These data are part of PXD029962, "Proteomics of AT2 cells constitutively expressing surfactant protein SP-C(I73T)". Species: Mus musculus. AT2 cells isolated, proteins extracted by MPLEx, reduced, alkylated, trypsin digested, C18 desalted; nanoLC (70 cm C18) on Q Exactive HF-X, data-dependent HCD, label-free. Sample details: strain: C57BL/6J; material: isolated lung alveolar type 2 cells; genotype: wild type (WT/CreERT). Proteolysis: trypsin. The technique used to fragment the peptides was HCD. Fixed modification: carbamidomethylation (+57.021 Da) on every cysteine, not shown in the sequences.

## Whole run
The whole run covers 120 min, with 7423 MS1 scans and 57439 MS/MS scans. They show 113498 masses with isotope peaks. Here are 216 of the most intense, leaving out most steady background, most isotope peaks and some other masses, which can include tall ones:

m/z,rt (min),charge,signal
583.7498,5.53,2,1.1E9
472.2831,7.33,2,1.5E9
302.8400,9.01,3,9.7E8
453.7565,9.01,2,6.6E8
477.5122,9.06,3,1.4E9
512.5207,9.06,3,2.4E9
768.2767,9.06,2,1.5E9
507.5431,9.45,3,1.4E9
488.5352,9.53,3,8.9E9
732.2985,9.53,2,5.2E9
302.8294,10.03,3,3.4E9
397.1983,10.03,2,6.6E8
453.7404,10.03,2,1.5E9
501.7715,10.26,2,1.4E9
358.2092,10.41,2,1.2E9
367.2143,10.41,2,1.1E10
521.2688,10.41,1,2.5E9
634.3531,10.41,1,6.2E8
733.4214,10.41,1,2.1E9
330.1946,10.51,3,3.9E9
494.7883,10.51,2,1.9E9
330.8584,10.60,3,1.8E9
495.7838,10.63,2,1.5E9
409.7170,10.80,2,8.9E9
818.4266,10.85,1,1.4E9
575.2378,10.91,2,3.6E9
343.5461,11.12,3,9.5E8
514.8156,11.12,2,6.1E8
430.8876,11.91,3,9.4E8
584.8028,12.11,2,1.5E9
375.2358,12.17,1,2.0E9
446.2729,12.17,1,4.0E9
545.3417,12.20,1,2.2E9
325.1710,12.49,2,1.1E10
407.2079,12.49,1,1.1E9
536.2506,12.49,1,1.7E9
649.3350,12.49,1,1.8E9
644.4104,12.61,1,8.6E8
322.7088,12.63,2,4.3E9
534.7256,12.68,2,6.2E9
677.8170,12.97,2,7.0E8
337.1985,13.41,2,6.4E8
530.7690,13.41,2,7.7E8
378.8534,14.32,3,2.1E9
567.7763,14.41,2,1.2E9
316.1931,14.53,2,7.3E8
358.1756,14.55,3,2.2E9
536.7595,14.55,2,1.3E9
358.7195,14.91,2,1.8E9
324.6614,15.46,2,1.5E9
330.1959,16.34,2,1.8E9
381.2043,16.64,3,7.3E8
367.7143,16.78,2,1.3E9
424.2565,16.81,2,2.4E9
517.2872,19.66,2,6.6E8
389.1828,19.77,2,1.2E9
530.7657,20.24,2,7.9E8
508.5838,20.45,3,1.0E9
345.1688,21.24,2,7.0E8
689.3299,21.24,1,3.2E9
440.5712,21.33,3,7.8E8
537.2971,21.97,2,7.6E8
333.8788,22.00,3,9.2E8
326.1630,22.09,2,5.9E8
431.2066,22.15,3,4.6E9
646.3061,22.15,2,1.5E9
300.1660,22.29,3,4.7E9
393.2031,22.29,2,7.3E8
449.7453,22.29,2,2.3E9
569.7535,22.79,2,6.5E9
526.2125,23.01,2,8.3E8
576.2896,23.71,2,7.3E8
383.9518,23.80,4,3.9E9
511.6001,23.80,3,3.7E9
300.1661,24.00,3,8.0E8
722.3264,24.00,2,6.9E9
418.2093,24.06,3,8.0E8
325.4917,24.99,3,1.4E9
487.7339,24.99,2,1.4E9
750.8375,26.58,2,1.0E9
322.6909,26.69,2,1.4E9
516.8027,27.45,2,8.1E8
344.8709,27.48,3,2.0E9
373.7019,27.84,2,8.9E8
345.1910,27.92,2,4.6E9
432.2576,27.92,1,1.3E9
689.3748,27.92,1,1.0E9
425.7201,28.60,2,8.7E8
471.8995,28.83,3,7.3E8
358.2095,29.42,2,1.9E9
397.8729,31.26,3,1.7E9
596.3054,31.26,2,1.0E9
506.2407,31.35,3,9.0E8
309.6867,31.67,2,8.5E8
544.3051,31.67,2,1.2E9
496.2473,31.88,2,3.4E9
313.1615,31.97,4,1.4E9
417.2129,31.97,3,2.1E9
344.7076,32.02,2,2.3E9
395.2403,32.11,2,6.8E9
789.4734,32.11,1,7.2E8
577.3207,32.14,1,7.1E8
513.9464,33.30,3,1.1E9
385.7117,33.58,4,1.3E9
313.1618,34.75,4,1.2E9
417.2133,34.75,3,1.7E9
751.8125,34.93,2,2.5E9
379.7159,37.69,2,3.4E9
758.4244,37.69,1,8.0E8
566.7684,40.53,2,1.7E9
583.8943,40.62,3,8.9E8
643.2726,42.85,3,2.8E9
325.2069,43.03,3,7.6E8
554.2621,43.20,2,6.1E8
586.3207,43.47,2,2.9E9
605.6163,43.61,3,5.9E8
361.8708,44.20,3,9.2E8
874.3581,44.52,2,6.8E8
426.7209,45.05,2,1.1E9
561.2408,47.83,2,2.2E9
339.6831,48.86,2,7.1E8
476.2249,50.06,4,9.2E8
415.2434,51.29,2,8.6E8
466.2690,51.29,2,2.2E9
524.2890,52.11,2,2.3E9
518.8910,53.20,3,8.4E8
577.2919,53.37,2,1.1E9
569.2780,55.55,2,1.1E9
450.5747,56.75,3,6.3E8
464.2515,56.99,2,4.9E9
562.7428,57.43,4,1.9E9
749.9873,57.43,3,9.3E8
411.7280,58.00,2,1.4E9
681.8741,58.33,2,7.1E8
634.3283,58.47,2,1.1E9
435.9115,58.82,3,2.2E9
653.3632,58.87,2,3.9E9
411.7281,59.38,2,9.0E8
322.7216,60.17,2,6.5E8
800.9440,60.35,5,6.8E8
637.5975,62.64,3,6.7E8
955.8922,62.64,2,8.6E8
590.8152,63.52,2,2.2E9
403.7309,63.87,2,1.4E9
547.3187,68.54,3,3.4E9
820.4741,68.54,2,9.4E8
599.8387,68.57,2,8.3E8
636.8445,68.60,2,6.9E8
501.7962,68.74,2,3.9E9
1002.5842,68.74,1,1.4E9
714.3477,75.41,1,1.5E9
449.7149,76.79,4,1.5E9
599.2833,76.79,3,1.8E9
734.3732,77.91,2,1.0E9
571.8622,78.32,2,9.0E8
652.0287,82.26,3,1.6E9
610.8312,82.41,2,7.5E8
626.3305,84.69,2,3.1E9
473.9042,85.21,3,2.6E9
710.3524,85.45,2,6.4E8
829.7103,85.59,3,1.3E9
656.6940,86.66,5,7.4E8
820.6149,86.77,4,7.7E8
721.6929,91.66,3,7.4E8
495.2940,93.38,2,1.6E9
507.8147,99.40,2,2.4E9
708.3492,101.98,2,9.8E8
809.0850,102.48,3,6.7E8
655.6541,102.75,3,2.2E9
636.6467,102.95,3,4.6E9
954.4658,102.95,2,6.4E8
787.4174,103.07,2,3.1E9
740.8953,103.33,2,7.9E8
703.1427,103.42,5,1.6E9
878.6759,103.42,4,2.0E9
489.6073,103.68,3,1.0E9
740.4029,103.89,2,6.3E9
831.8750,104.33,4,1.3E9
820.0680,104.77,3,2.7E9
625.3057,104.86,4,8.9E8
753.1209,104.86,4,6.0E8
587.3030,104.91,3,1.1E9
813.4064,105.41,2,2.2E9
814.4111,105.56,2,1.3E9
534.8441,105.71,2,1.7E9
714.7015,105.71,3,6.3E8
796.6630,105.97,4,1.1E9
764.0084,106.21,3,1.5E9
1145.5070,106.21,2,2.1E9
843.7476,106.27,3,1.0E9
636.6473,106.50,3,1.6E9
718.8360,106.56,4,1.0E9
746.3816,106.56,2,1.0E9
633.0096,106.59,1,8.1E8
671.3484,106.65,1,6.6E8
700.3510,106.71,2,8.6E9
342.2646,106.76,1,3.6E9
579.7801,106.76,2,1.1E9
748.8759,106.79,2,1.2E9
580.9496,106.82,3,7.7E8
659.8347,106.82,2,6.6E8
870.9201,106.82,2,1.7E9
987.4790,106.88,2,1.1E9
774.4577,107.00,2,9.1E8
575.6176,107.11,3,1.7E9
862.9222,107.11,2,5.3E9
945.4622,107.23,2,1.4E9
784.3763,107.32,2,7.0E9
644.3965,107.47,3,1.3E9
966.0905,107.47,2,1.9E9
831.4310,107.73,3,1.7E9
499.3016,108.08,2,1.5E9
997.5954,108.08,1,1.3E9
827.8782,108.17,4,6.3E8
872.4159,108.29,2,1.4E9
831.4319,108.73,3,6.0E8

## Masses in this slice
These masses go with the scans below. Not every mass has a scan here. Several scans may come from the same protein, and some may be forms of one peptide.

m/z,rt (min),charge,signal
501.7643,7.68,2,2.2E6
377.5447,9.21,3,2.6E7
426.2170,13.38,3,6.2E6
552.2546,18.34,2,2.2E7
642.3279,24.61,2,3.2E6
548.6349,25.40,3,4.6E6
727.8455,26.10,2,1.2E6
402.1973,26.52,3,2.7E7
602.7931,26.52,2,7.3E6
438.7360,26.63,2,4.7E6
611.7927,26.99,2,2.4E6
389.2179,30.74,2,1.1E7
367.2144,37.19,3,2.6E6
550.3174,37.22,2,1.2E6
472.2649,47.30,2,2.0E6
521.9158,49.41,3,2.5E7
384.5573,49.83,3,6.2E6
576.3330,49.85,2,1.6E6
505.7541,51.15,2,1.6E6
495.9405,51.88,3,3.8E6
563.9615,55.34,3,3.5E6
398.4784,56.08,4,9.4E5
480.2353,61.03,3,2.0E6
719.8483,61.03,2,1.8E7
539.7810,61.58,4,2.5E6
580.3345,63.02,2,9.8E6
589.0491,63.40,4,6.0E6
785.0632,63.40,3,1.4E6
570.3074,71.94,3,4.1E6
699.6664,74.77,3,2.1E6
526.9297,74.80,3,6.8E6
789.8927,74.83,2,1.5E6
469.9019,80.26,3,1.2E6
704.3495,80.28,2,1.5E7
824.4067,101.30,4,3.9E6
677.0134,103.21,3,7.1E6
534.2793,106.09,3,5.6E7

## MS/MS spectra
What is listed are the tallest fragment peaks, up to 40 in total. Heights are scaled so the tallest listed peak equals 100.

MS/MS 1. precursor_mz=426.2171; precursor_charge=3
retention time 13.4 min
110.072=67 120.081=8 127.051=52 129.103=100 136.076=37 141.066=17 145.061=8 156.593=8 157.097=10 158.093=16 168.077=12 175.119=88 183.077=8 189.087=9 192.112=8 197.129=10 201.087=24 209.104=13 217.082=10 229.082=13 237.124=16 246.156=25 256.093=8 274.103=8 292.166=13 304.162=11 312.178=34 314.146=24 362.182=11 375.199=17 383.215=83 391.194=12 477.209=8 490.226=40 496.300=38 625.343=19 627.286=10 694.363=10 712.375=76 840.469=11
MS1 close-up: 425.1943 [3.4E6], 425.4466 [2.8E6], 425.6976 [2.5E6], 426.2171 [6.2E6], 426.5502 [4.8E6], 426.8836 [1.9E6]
What each peak is: 175.119 -> y1 +R | 246.156 -> y2 +A | 383.215 -> y3 +H | 192.112 -> y3 2+ | 496.300 -> y4 +L | 158.093 -> y1-NH3 | 110.072 -> Imm-H | 120.081 -> Imm-F
Sequences that fit: {"EELFDFLHAR": "low", "AQSRSTDRAER": "very low"}
Protein: Cytochrome b-c1 complex subunit 6, mitochondrial (Uqcrh, P99028), if the peptide is right

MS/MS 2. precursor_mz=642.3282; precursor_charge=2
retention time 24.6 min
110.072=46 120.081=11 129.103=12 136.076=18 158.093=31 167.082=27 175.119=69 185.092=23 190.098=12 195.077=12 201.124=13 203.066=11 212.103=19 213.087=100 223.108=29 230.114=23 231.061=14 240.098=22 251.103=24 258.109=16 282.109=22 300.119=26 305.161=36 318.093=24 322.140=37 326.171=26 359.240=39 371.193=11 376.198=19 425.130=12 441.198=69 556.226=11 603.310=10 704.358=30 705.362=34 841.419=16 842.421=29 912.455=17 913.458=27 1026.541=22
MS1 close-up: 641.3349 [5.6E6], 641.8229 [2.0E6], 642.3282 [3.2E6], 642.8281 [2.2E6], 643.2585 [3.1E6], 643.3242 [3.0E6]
What each peak is: 175.119 -> y1 +R | 359.240 -> y3 +LA | 603.310 -> y5 +ED | 704.358 -> y6 +T | 841.419 -> y7 +H | 912.455 -> y8 +A | 258.109 -> b2 +QE | 371.193 -> b3 +L | 158.093 -> y1-NH3 | 240.098 -> b2-H2O | 230.114 -> a2 | 110.072 -> Imm-H | 705.362 -> y6 13C | 842.421 -> y7 13C | 913.458 -> y8 13C
Sequences that fit: {"QELAHTEDLAR via the M+1 peak": "very high"}
Protein: Ciliary rootlet coiled-coil protein 2 (Crocc2, F6XLV1)

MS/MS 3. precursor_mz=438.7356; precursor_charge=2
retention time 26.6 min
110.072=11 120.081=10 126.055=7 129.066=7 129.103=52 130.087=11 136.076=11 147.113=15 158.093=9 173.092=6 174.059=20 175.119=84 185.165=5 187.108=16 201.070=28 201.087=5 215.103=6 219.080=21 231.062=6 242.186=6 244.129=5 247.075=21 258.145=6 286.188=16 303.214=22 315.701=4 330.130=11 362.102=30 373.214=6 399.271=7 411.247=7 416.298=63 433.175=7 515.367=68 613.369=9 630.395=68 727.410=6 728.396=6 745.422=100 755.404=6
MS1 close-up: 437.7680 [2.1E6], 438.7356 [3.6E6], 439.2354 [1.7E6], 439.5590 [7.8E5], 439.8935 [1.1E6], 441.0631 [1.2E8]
What each peak is: 175.119 -> y1 +R | 515.367 -> y4 +LKV | 630.395 -> y5 +D | 315.701 -> y5 2+ | 745.422 -> y6 +D | 373.214 -> y6 2+ | 247.075 -> b2 +MD | 362.102 -> b3 +D | 158.093 -> y1-NH3 | 613.369 -> y5-NH3 | 727.410 -> y6-H2O | 728.396 -> y6-NH3 | 219.080 -> a2 | 231.062 -> internal DD | 242.186 -> internal LK
Sequences that fit: {"MDDLKVR": "moderate", "MDDLVKR": "very low"}
Protein: Uncharacterized protein (4930562C15Rik, Q9CTW9), if the peptide is right

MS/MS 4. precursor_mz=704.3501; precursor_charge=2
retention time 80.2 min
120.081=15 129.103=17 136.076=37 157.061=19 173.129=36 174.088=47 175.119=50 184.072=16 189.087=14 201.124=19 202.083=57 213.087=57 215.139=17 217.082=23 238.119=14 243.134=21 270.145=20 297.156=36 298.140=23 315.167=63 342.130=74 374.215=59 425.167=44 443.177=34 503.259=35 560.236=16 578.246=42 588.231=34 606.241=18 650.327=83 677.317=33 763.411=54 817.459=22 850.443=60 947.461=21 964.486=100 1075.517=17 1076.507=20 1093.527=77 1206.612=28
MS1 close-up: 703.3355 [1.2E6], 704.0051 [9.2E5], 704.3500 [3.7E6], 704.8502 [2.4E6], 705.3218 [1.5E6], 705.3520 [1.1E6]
What each peak is: 175.119 -> y1 +R | 374.215 -> y3 +AQ | 503.259 -> y4 +E | 650.327 -> y5 +F | 763.411 -> y6 +L | 850.443 -> y7 +S | 964.486 -> y8 +N | 1093.527 -> y9 +E | 1206.612 -> y10 +L | 202.083 -> b2 +NS | 315.167 -> b3 +L | 947.461 -> y8-NH3 | 1075.517 -> y9-H2O | 1076.507 -> y9-NH3 | 184.072 -> b2-H2O | 297.156 -> b3-H2O | 298.140 -> b3-NH3 | 174.088 -> a2 | 173.129 -> internal SL-CO | 201.124 -> internal SL | 215.139 -> internal LE-CO | 243.134 -> internal LE | 120.081 -> Imm-F
Sequences that fit: {"NSLENSLFEAQR": "very high"}
Protein: Ciliary rootlet coiled-coil protein 2 (Crocc2, F6XLV1)

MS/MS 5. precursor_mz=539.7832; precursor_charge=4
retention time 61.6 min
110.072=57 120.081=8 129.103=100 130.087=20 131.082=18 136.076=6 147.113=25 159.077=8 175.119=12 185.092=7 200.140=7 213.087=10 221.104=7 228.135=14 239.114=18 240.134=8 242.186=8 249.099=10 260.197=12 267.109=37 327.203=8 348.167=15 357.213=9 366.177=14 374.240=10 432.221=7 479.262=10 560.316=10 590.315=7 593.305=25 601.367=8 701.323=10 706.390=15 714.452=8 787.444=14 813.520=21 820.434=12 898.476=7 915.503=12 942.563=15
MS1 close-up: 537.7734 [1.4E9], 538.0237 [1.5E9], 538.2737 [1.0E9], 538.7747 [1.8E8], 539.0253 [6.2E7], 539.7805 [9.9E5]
What each peak is: 175.119 -> y1 +R | 432.221 -> y3 +QE | 560.316 -> y4 +K | 787.444 -> y6 +NL | 915.503 -> y7 +Q | 159.077 -> b2 +SA | 701.323 -> b7 | 898.476 -> y7-NH3 | 131.082 -> a2
Sequences that fit: {"SAADREALQGEIQNLKQER": "high"}
Protein: Ciliary rootlet coiled-coil protein 2 (Crocc2, F6XLV1)
Further peaks fit a co-eluting peptide: HEVININLK (2+), giving 147.113 -> y1 | 260.197 -> y2 | 267.109 -> b2 | 366.177 -> b3 | 374.240 -> y3 | 479.262 -> b4 | 593.305 -> b5 | 601.367 -> y5 | 706.390 -> b6 | 714.452 -> y6 | 813.520 -> y7 | 820.434 -> b7 | 942.563 -> y8

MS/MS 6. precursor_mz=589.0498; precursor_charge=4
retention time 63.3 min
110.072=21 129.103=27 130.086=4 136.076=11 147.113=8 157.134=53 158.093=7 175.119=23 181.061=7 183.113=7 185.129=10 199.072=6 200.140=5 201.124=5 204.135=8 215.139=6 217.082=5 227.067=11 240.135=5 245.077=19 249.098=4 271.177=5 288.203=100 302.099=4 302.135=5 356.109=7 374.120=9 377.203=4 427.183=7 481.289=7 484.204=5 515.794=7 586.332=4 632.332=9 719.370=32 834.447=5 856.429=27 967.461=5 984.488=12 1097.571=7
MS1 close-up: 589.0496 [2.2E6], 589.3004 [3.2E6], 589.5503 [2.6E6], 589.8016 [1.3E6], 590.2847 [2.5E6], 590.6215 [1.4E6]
What each peak is: 175.119 -> y1 +R | 288.203 -> y2 +L | 632.332 -> y5 +NTE | 719.370 -> y6 +S | 856.429 -> y7 +H | 984.488 -> y8 +Q | 1097.571 -> y9 +L | 185.129 -> b2 +AL | 158.093 -> y1-NH3 | 271.177 -> y2-NH3 | 967.461 -> y8-NH3 | 157.134 -> a2 | 217.082 -> internal ED-CO | 227.067 -> internal ED-H2O | 245.077 -> internal ED | 356.109 -> internal EDE-H2O | 374.120 -> internal EDE | 110.072 -> Imm-H
Sequences that fit: {"ALEDEVQEKDVLQHSNTELR": "high"}
Protein: Ciliary rootlet coiled-coil protein 2 (Crocc2, F6XLV1)

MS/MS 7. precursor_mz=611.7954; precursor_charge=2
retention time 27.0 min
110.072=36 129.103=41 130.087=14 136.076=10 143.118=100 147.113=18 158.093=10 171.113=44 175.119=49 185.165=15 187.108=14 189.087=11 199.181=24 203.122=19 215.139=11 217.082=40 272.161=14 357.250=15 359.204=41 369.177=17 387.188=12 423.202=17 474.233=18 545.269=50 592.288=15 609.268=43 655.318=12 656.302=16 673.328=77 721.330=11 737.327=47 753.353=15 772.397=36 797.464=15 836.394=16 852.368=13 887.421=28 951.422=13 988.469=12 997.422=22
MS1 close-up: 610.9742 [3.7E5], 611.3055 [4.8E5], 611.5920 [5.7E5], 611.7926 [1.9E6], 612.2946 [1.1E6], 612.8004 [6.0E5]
What each peak is: 175.119 -> y1 +R | 423.202 -> y3 +M[+15.9949]T | 609.268 -> y5 +AD | 737.327 -> y6 +Q | 836.394 -> y7 +V | 951.422 -> y8 +D | 171.113 -> b2 +GL | 272.161 -> b3 +T | 387.188 -> b4 +D | 158.093 -> y1-NH3 | 359.204 -> y3-CH4SO | 474.233 -> y4-CH4SO | 545.269 -> y5-CH4SO | 673.328 -> y6-CH4SO | 772.397 -> y7-CH4SO | 887.421 -> y8-CH4SO | 988.469 -> y9-CH4SO | 369.177 -> b4-H2O | 143.118 -> a2
Sequences that fit: {"GLTDVQADM[+15.9949]TR": "very high"}
Protein: Ciliary rootlet coiled-coil protein 2 (Crocc2, F6XLV1)

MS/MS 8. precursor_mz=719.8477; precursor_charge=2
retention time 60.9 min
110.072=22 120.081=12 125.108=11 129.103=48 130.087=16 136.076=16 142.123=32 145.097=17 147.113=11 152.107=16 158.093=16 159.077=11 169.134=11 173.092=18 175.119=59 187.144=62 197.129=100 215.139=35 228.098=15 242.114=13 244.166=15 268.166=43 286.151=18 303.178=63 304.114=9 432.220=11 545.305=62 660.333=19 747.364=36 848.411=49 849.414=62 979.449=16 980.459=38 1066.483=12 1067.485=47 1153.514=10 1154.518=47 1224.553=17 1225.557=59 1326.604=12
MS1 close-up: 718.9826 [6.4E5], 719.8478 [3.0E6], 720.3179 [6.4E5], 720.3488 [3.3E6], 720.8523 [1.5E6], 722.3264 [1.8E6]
What each peak is: 175.119 -> y1 +R | 303.178 -> y2 +Q | 432.220 -> y3 +E | 545.305 -> y4 +L | 660.333 -> y5 +D | 747.364 -> y6 +S | 848.411 -> y7 +T | 979.449 -> y8 +M | 1066.483 -> y9 +S | 1153.514 -> y10 +S | 1224.553 -> y11 +A | 215.139 -> b2 +LT | 158.093 -> y1-NH3 | 286.151 -> y2-NH3 | 197.129 -> b2-H2O | 268.166 -> b3-H2O | 187.144 -> a2 | 145.097 -> internal TA-CO | 159.077 -> internal AS | 173.092 -> internal TA | 304.114 -> internal TSD
Sequences that fit: {"LTASSMTSDLEQR": "very high"}
Protein: Ciliary rootlet coiled-coil protein 2 (Crocc2, F6XLV1)

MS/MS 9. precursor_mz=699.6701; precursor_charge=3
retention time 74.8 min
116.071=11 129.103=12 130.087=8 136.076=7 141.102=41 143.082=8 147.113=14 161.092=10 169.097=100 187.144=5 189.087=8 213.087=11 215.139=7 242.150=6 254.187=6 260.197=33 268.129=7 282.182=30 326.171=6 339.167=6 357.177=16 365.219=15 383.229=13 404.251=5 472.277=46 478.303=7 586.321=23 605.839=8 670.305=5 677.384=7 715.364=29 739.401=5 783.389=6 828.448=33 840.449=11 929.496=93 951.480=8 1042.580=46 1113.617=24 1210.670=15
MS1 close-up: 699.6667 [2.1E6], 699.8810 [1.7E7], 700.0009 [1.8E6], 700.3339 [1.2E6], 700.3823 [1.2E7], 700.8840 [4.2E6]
What each peak is: 147.113 -> y1 +K | 260.197 -> y2 +L | 404.251 -> y4 +SG | 677.384 -> y7 +SSV | 840.449 -> y8 +Y | 242.150 -> b2 +IQ | 129.103 -> y1-H2O | 130.087 -> y1-NH3 | 136.076 -> Imm-Y
Sequences that fit: {"IQCPNQGCEAVYSSVSGLK": "high"}
Protein: Zinc finger protein 512 (Znf512, Q69Z99)
Further peaks fit a co-eluting peptide: STPAITLENPDIK (2+), giving 189.087 -> b2 | 357.177 -> b4 | 472.277 -> y4 | 586.321 -> y5 | 715.364 -> y6 | 828.448 -> y7 | 929.496 -> y8 | 1042.580 -> y9 | 1113.617 -> y10 | 1210.670 -> y11

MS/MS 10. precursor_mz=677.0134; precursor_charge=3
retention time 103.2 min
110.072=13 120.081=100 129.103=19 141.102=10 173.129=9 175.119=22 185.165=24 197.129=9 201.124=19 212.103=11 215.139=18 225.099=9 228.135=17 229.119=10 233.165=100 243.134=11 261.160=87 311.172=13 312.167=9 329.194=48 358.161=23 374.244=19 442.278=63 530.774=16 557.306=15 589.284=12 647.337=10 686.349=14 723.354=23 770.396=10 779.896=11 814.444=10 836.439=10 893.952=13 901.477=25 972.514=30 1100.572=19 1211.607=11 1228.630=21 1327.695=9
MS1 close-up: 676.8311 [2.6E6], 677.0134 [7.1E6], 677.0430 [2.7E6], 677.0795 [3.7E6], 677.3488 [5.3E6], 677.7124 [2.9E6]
What each peak is: 175.119 -> y1 +R | 530.774 -> y9 2+ | 723.354 -> y13 2+ | 779.896 -> y14 2+ +L | 836.439 -> y15 2+ +L | 893.952 -> y16 2+ +D | 243.134 -> b2 +LE | 358.161 -> b3 +D | 557.306 -> y5-H2O | 686.349 -> y6-H2O | 215.139 -> a2
Sequences that fit: {"LEDLLAQADAEREELASR": "high"}
Protein: Ciliary rootlet coiled-coil protein 2 (Crocc2, F6XLV1)
Further peaks fit a co-eluting peptide: LFLVQTVQQASKEDIPGR (3+), giving 261.160 -> b2 | 329.194 -> y3 | 374.244 -> b3 | 442.278 -> y4 | 814.444 -> y7 | 901.477 -> y8 | 972.514 -> y9 | 1100.572 -> y10 | 1228.630 -> y11 | 1327.695 -> y12

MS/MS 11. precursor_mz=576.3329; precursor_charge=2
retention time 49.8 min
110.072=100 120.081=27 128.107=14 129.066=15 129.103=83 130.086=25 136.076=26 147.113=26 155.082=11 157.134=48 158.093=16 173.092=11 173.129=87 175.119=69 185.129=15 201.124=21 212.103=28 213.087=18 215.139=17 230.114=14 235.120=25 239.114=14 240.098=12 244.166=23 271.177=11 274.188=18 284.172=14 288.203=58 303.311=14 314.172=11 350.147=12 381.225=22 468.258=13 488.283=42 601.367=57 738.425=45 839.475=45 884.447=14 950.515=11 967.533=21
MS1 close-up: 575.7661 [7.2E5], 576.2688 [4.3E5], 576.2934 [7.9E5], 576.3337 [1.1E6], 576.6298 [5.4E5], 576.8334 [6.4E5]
What each peak is: 175.119 -> y1 +R | 288.203 -> y2 +L | 488.283 -> y4 +AE | 601.367 -> y5 +L | 738.425 -> y6 +H | 839.475 -> y7 +T | 967.533 -> y8 +Q | 185.129 -> b2 +AL | 158.093 -> y1-NH3 | 271.177 -> y2-NH3 | 950.515 -> y8-NH3 | 157.134 -> a2 | 212.103 -> internal QT-H2O | 230.114 -> internal QT | 239.114 -> internal TH | 314.172 -> internal LAE | 110.072 -> Imm-H
Sequences that fit: {"ALQTHLAELR": "very high"}
Protein: Ciliary rootlet coiled-coil protein 2 (Crocc2, F6XLV1)

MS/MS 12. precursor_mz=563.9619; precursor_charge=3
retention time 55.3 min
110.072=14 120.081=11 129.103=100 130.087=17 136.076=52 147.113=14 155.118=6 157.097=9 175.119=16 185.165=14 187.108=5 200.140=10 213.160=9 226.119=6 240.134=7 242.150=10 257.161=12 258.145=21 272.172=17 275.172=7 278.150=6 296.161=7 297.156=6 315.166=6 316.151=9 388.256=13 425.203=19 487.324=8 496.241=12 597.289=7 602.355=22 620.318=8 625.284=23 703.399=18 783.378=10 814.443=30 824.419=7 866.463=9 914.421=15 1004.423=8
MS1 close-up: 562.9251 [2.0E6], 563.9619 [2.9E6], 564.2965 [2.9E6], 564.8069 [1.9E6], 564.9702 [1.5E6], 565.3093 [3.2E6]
What each peak is: 147.113 -> y1 +K | 275.172 -> y2 +Q | 388.256 -> y3 +L | 487.324 -> y4 +V | 602.355 -> y5 +D | 703.399 -> y6 +T | 866.463 -> y7 +Y | 200.140 -> b2 +AK | 824.419 -> b8 | 129.103 -> y1-H2O | 130.087 -> y1-NH3 | 257.161 -> y2-H2O | 258.145 -> y2-NH3 | 278.150 -> internal PPT-H2O | 296.161 -> internal PPT | 316.151 -> internal TDV | 425.203 -> internal PPTE | 496.241 -> internal PPTEA | 625.284 -> internal PPTEAE | 136.076 -> Imm-Y
Sequences that fit: {"AKPPTEAEYTDVLQK": "very high"}
Protein: Epidermal growth factor receptor kinase substrate 8-like protein 1 (Eps8l1, Q8R5F8)

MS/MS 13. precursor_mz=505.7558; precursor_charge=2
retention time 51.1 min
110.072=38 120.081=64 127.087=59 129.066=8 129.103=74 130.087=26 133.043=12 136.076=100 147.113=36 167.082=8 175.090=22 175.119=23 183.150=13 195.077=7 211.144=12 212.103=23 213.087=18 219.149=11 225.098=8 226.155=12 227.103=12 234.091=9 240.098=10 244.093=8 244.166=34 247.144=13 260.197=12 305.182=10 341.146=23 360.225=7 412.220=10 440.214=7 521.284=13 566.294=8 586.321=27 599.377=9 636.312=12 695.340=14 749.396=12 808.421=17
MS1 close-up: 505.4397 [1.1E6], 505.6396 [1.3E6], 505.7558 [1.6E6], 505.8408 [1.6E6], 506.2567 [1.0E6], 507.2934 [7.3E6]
What each peak is: 147.113 -> y1 +K | 305.182 -> y3 +SA | 566.294 -> y5 +NF | 695.340 -> y6 +E | 808.421 -> y7 +I | 129.103 -> y1-H2O | 130.087 -> y1-NH3 | 175.090 -> a2 | 120.081 -> Imm-F
Sequences that fit: {"AMIENFSAK": "very high"}
Protein: N-terminal amino-acid N(alpha)-acetyltransferase NatA (Naa12, Q9CQX6)

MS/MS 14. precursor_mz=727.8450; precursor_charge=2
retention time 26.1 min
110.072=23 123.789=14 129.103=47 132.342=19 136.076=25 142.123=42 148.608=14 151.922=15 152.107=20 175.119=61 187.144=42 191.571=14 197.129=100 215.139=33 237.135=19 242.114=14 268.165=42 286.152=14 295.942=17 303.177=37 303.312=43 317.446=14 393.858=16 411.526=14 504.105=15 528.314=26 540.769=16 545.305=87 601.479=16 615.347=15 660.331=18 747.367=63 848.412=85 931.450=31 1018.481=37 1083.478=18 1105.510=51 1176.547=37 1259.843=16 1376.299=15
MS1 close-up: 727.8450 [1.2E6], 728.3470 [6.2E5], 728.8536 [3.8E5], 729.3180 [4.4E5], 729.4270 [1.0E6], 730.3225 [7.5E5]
Compared with scan 8, the neutral mass is about 15.99 Da heavier. Recurring here: that scan's b2, y1, y2, y4, y5, y6 and y7.
What each peak is: 175.119 -> y1 +R | 303.177 -> y2 +Q | 545.305 -> y4 +LE | 660.331 -> y5 +D | 747.367 -> y6 +S | 848.412 -> y7 +T | 215.139 -> b2 +LT | 286.152 -> y2-NH3 | 931.450 -> y8-CH4SO | 1018.481 -> y9-CH4SO | 1105.510 -> y10-CH4SO | 1176.547 -> y11-CH4SO | 197.129 -> b2-H2O | 268.165 -> b3-H2O | 187.144 -> a2
Sequences that fit: {"LTASSM[+15.9949]TSDLEQR": "very high"}
Protein: Ciliary rootlet coiled-coil protein 2 (Crocc2, F6XLV1)

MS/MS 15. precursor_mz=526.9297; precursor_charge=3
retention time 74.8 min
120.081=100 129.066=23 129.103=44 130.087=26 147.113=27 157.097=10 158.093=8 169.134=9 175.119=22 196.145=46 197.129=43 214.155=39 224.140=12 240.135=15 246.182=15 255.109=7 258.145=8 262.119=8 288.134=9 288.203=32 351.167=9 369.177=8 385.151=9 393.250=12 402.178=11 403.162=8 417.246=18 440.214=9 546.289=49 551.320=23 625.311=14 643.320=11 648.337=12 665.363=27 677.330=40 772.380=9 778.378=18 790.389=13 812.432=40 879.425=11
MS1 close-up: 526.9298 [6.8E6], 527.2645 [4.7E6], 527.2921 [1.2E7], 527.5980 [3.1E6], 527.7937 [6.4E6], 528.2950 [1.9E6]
What each peak is: 175.119 -> y1 +R | 288.203 -> y2 +L | 417.246 -> y3 +E | 546.289 -> y4 +E | 677.330 -> y5 +M | 778.378 -> y6 +T | 879.425 -> y7 +T | 440.214 -> y7 2+ | 258.145 -> b2 +EK | 158.093 -> y1-NH3 | 240.135 -> b2-H2O | 369.177 -> b3-H2O
Sequences that fit: {"EKEALETTMEELR": "very high"}
Protein: Ciliary rootlet coiled-coil protein 2 (Crocc2, F6XLV1)
Further peaks fit a co-eluting peptide: QIFNGTFVK (2+), giving 147.113 -> y1 | 246.182 -> y2 | 393.250 -> y3 | 551.320 -> y5 | 665.363 -> y6 | 812.432 -> y7

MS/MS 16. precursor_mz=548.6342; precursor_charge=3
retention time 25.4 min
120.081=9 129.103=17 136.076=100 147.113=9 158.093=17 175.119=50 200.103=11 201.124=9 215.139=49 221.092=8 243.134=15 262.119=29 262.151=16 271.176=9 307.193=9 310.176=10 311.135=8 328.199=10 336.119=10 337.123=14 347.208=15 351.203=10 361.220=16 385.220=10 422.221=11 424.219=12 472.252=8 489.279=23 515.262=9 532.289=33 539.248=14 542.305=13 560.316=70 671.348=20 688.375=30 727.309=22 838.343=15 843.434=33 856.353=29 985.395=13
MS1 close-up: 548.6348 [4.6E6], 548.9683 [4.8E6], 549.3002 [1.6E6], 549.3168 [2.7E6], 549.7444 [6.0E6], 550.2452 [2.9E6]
What each peak is: 175.119 -> y1 +R | 262.151 -> y2 +S | 361.220 -> y3 +V | 489.279 -> y4 +Q | 560.316 -> y5 +A | 688.375 -> y6 +Q | 542.305 -> b4 | 843.434 -> b7 +VSD | 422.221 -> b7 2+ | 158.093 -> y1-NH3 | 472.252 -> y4-NH3 | 671.348 -> y6-NH3
Sequences that fit: {"KRQEVSDLQAQVSR": "very high"}
Protein: Ciliary rootlet coiled-coil protein 2 (Crocc2, F6XLV1)

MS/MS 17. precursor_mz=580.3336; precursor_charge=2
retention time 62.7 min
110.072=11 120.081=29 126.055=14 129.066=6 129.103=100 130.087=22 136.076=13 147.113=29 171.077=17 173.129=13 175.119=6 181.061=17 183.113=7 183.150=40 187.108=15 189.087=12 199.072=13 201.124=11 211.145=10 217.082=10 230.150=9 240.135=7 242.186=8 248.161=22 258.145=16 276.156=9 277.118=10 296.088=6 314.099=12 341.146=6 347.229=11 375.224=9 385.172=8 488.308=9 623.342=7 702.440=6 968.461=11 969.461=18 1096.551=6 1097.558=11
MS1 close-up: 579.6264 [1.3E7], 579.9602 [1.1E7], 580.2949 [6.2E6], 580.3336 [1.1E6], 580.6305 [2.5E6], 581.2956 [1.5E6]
What each peak is: 147.113 -> y1 +K | 276.156 -> y2 +E | 375.224 -> y3 +V | 488.308 -> y4 +L | 702.440 -> y6 +TL | 201.124 -> b2 +LS | 129.103 -> y1-H2O | 130.087 -> y1-NH3 | 258.145 -> y2-H2O | 183.113 -> b2-H2O | 173.129 -> a2
Sequences that fit: {"LSEQTLLVEK": "very high"}
Protein: Ciliary rootlet coiled-coil protein 2 (Crocc2, F6XLV1)
Further peaks fit a co-eluting peptide: ESDVPLKSEEFEVTK (3+), giving 217.082 -> b2 | 248.161 -> y2 | 347.229 -> y3 | 623.342 -> y5 | 968.461 -> y8 | 1096.551 -> y9

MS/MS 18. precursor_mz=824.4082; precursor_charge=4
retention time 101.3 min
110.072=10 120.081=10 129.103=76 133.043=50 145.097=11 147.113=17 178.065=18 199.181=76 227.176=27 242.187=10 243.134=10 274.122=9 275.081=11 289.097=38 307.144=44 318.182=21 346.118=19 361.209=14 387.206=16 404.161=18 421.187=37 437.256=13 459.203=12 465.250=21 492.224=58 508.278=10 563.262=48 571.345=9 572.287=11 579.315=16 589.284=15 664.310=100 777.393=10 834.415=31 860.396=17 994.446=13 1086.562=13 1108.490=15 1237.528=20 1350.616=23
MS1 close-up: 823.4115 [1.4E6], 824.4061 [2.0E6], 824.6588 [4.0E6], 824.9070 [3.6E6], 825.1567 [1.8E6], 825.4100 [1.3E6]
What each peak is: 147.113 -> y1 +K | 307.144 -> y2 +C | 421.187 -> y3 +N | 492.224 -> y4 +A | 563.262 -> y5 +A | 664.310 -> y6 +T | 777.393 -> y7 +I | 834.415 -> y8 +G | 994.446 -> y9 +C | 1108.490 -> y10 +N | 1237.528 -> y11 +E | 1350.616 -> y12 +L | 227.176 -> b2 +IL | 387.206 -> b3 +C | 572.287 -> b5 +QG | 1086.562 -> b10 | 129.103 -> y1-H2O | 404.161 -> y3-NH3 | 199.181 -> a2 | 242.187 -> internal LK | 243.134 -> internal LE | 274.122 -> internal LC | 275.081 -> internal NC | 289.097 -> internal CQ | 346.118 -> internal CQG | 459.203 -> internal LCQG | 133.043 -> Imm-C(cam)
Sequences that fit: {"ILCQGLKDSACQLESLKLENCGITAANCK": "very high"}
Protein: Ribonuclease inhibitor (Rnh1, Q91VI7)

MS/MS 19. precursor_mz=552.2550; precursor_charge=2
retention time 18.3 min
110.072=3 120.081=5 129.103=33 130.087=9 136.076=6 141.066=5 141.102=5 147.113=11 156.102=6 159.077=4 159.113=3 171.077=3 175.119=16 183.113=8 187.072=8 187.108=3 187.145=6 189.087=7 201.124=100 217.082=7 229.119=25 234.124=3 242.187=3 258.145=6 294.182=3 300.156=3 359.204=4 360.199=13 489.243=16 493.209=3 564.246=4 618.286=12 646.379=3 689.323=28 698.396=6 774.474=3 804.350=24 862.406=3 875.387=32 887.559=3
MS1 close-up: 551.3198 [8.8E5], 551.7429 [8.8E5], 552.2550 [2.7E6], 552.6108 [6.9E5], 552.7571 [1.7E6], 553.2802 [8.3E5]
What each peak is: 175.119 -> y1 +R | 360.199 -> y3 +GQ | 489.243 -> y4 +E | 618.286 -> y5 +E | 689.323 -> y6 +A | 804.350 -> y7 +D | 875.387 -> y8 +A | 229.119 -> b2 +DL | 300.156 -> b3 +A | 201.124 -> a2 | 159.077 -> internal AD-CO | 187.072 -> internal AD
Sequences that fit: {"DLADAEEGQR": "very high"}
Protein: Ciliary rootlet coiled-coil protein 2 (Crocc2, F6XLV1)

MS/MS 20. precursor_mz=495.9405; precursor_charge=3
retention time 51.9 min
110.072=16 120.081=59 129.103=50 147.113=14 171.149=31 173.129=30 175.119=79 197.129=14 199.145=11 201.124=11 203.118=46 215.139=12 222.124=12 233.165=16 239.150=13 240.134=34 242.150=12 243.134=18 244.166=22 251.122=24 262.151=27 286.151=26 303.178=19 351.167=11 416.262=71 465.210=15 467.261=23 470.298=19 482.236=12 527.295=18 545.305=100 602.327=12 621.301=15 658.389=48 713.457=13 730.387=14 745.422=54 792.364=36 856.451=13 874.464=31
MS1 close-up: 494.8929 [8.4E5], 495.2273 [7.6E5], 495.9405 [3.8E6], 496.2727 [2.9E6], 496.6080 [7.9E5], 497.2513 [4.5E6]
What each peak is: 175.119 -> y1 +R | 303.178 -> y2 +Q | 416.262 -> y3 +L | 545.305 -> y4 +E | 658.389 -> y5 +L | 745.422 -> y6 +S | 874.464 -> y7 +E | 286.151 -> y2-NH3 | 527.295 -> y4-H2O | 856.451 -> y7-H2O | 239.150 -> b2-H2O | 240.134 -> b2-NH3 | 120.081 -> b2-H2O 2+ | 467.261 -> b4-NH3 | 173.129 -> internal SL-CO | 201.124 -> internal SL | 215.139 -> internal LE-CO | 242.150 -> internal LQ | 243.134 -> internal LE
Sequences that fit: {"QKNLQESLELQR": "very high"}
Protein: Ciliary rootlet coiled-coil protein 2 (Crocc2, F6XLV1)

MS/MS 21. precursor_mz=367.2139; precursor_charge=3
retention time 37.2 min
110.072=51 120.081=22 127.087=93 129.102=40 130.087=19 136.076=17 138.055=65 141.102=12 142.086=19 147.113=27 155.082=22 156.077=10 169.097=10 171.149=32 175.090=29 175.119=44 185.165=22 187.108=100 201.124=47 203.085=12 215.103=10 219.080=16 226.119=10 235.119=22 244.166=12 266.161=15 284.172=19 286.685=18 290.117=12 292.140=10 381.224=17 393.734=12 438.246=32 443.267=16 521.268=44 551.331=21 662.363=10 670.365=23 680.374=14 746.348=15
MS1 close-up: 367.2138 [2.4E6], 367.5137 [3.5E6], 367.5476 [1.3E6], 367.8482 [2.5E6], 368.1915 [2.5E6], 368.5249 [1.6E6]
What each peak is: 175.119 -> y1 +R | 286.685 -> y4 2+ +IQR | 393.734 -> y6 2+ +VD | 443.267 -> y7 2+ +V | 215.103 -> b2 +DV | 670.365 -> y5-NH3 | 187.108 -> a2
Sequences that fit: {"DVVVDIQRR": "very high"}
Protein: Nuclear migration protein nudC (Nudc, O35685)
Further peaks fit a co-eluting peptide: AM[+15.9949]AMELGPHK (3+), giving 147.113 -> y1 | 219.080 -> b2 | 284.172 -> y2 | 290.117 -> b3 | 381.224 -> y3 | 438.246 -> y4 | 551.331 -> y5 | 680.374 -> y6

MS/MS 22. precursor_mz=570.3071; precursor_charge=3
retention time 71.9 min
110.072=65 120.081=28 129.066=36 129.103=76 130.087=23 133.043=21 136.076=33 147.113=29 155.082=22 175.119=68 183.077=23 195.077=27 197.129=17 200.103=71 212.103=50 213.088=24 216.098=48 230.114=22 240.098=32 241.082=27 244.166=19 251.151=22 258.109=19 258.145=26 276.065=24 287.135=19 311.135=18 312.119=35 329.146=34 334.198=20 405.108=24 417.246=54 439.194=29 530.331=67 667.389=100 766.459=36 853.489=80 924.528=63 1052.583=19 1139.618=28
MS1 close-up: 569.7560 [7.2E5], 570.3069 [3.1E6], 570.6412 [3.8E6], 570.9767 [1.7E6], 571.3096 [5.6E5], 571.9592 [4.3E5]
What each peak is: 175.119 -> y1 +R | 417.246 -> y3 +LE | 530.331 -> y4 +L | 667.389 -> y5 +H | 334.198 -> y5 2+ | 766.459 -> y6 +V | 853.489 -> y7 +S | 924.528 -> y8 +A | 1052.583 -> y9 +Q | 1139.618 -> y10 +S | 258.109 -> b2 +QE | 329.146 -> b3 +A | 287.135 -> y2-NH3 | 240.098 -> b2-H2O | 241.082 -> b2-NH3 | 311.135 -> b3-H2O | 312.119 -> b3-NH3 | 439.194 -> b4-H2O | 230.114 -> a2 | 200.103 -> internal AQ | 216.098 -> internal SQ | 251.151 -> internal HL | 258.145 -> internal ASV | 110.072 -> Imm-H
Sequences that fit: {"QEAQLSQASVHLLER": "very high"}
Protein: Ciliary rootlet coiled-coil protein 2 (Crocc2, F6XLV1)

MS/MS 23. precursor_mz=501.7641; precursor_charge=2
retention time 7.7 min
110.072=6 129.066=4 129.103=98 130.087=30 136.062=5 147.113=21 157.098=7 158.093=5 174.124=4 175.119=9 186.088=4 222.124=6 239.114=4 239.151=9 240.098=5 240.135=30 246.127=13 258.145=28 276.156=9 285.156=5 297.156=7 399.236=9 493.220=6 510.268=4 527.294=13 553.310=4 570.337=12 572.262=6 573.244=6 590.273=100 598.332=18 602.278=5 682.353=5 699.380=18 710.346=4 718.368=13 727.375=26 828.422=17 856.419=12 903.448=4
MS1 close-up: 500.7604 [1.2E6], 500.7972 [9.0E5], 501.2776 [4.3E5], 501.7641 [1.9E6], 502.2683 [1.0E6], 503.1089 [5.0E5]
What each peak is: 175.119 -> y1 +R | 493.220 -> y4 +TCG | 590.273 -> y5 +P | 718.368 -> y6 +K | 903.448 -> y8 +GQ | 157.098 -> b2 +VG | 285.156 -> b3 +Q | 158.093 -> y1-NH3 | 572.262 -> y5-H2O | 573.244 -> y5-NH3 | 828.422 -> y7-H2O | 129.103 -> a2 | 186.088 -> internal GQ
Sequences that fit: {"VGQKPTCGR": "very high"}
Protein: Protein phosphatase 1 regulatory subunit 1B (Ppp1r1b, Q60829)

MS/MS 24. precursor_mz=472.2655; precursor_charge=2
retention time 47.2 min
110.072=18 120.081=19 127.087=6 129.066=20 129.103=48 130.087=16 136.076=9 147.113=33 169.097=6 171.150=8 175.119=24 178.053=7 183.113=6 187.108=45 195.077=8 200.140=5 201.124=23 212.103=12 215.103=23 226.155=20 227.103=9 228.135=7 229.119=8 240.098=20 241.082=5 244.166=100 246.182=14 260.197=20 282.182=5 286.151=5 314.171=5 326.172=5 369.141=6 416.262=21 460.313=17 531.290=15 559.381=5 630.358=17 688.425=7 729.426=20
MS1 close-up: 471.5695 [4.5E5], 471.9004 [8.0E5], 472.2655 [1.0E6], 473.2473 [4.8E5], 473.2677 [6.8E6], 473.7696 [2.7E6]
What each peak is: 175.119 -> y1 +R | 416.262 -> y3 +IQ | 531.290 -> y4 +D | 630.358 -> y5 +V | 729.426 -> y6 +V | 215.103 -> b2 +DV | 314.171 -> b3 +V | 286.151 -> y2-NH3 | 187.108 -> a2
Sequences that fit: {"DVVVDIQR": "very high"}
Protein: Nuclear migration protein nudC (Nudc, O35685)

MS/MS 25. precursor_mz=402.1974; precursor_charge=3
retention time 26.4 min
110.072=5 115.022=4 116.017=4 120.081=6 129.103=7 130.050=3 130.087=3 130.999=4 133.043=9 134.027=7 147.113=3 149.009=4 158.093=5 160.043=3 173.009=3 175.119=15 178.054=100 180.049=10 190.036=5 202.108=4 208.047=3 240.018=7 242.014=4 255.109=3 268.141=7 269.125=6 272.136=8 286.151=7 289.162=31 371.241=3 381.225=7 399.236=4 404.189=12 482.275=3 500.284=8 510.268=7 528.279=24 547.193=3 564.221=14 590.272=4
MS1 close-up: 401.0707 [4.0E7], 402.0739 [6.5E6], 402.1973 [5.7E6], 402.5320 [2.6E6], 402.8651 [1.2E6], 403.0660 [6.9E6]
What each peak is: 175.119 -> y1 +R | 289.162 -> y2 +N | 404.189 -> y3 +D | 564.221 -> y4 +C | 286.151 -> b2 +ER | 399.236 -> b3 +L | 528.279 -> b4 +E | 158.093 -> y1-NH3 | 272.136 -> y2-NH3 | 547.193 -> y4-NH3 | 268.141 -> b2-H2O | 269.125 -> b2-NH3 | 381.225 -> b3-H2O | 510.268 -> b4-H2O | 371.241 -> a3 | 500.284 -> a4 | 133.043 -> Imm-C(cam)
Sequences that fit: {"ERLELCDNR": "very high"}
Protein: Cytochrome b-c1 complex subunit 6, mitochondrial (Uqcrh, P99028)

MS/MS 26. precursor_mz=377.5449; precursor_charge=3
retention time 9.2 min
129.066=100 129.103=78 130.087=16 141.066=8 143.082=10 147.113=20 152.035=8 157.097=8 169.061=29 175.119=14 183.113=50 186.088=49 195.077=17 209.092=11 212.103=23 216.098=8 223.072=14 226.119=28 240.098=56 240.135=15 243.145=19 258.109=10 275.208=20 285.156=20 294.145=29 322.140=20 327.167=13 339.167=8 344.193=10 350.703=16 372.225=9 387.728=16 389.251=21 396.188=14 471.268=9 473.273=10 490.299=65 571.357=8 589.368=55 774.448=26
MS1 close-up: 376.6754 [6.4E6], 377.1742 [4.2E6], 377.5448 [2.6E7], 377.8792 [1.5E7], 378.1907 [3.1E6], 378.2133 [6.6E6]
What each peak is: 147.113 -> y1 +K | 275.208 -> y2 +K | 389.251 -> y3 +N | 490.299 -> y4 +T | 589.368 -> y5 +V | 774.448 -> y7 +GQ | 387.728 -> y7 2+ | 258.109 -> b2 +EQ | 129.103 -> y1-H2O | 130.087 -> y1-NH3 | 372.225 -> y3-NH3 | 473.273 -> y4-NH3 | 571.357 -> y5-H2O | 350.703 -> y6-NH3 2+ | 240.098 -> b2-H2O | 339.167 -> b3-H2O | 396.188 -> b4-H2O | 285.156 -> internal QVG | 344.193 -> internal TNK
Sequences that fit: {"EQVGQVTNKK": "very high"}
Protein: Ciliary rootlet coiled-coil protein 2 (Crocc2, F6XLV1)

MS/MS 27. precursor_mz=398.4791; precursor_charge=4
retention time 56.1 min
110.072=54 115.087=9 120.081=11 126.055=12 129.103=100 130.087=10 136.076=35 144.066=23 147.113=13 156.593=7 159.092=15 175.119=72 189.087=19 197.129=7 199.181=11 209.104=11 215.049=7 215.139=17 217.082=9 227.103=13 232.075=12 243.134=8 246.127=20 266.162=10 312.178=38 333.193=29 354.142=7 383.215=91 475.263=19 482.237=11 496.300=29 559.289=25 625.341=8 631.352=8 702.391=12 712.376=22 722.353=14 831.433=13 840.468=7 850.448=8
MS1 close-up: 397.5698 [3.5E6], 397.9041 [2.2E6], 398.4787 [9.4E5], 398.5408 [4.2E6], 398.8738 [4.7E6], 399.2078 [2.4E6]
What each peak is: 175.119 -> y1 +R | 475.263 -> y4 +GKD | 159.092 -> y4 3+ | 631.352 -> y6 +GV | 702.391 -> y7 +A | 831.433 -> y8 +E | 199.181 -> a2 | 136.076 -> Imm-Y
Sequences that fit: {"LIELYKEAGVGKDR": "high"}
Protein: Transaldolase (Taldo1, Q93092)
Further peaks fit a co-eluting peptide: DTHKSEIAHR (3+), giving 217.082 -> b2 | 312.178 -> y2 | 354.142 -> b3 | 383.215 -> y3 | 482.237 -> b4 | 496.300 -> y4 | 625.341 -> y5 | 712.376 -> y6 | 840.468 -> y7

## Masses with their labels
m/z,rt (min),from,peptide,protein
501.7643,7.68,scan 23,VGQKPTCGR,Ppp1r1b
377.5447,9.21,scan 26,EQVGQVTNKK,Crocc2
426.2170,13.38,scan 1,EELFDFLHAR (uncertain),"Uqcrh, if the peptide is right"
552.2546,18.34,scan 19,DLADAEEGQR,Crocc2
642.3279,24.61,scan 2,QELAHTEDLAR via the M+1 peak,Crocc2
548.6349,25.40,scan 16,KRQEVSDLQAQVSR,Crocc2
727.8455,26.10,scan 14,LTASSM[+15.9949]TSDLEQR,Crocc2
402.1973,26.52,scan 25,ERLELCDNR,Uqcrh
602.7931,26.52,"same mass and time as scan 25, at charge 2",ERLELCDNR,Uqcrh
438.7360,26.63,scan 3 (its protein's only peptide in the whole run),MDDLKVR (uncertain),"Uncharacterized protein (Q9CTW9), if the peptide is right (rests on one peptide)"
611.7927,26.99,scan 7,GLTDVQADM[+15.9949]TR,Crocc2
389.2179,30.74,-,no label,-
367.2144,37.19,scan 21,DVVVDIQRR,Nudc
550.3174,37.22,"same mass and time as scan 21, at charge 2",DVVVDIQRR,Nudc
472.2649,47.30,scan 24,DVVVDIQR,Nudc
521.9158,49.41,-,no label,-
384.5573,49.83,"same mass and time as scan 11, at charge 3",ALQTHLAELR,Crocc2
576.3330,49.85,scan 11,ALQTHLAELR,Crocc2
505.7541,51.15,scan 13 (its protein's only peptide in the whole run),AMIENFSAK,Naa12 (rests on one peptide)
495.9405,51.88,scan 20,QKNLQESLELQR,Crocc2
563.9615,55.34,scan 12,AKPPTEAEYTDVLQK,Eps8l1
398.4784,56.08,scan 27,LIELYKEAGVGKDR,Taldo1
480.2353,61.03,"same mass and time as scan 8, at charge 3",LTASSMTSDLEQR,Crocc2
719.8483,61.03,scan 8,LTASSMTSDLEQR,Crocc2
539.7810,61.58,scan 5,SAADREALQGEIQNLKQER,Crocc2
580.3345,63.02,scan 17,LSEQTLLVEK,Crocc2
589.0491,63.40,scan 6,ALEDEVQEKDVLQHSNTELR,Crocc2
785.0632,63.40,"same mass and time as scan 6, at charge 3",ALEDEVQEKDVLQHSNTELR,Crocc2
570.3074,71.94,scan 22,QEAQLSQASVHLLER,Crocc2
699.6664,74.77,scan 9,IQCPNQGCEAVYSSVSGLK,Znf512
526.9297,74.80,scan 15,EKEALETTMEELR,Crocc2
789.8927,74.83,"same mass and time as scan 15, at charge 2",EKEALETTMEELR,Crocc2
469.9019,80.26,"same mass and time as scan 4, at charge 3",NSLENSLFEAQR,Crocc2
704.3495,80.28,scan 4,NSLENSLFEAQR,Crocc2
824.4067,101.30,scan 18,ILCQGLKDSACQLESLKLENCGITAANCK,Rnh1
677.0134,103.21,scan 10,LEDLLAQADAEREELASR,Crocc2
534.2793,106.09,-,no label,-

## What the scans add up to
- Scans 2, 4, 5, 6, 7, 8, 10, 11, 14, 15, 16, 17, 19, 20, 22 and 26: 15 peptides of Ciliary rootlet coiled-coil protein 2 (Crocc2, F6XLV1). These scans cover residues 102-119, 230-239, 245-255, 273-285, 311-320, 494-521, 739-748, 812-823, 892-902, 935-953, 1094-1113, 1189-1202, 1208-1219 and 1446-1455 of its 1638 residues.
- Scans 21 and 24: 2 peptides of Nuclear migration protein nudC (Nudc, O35685). These scans cover residues 198-206 of its 332 residues.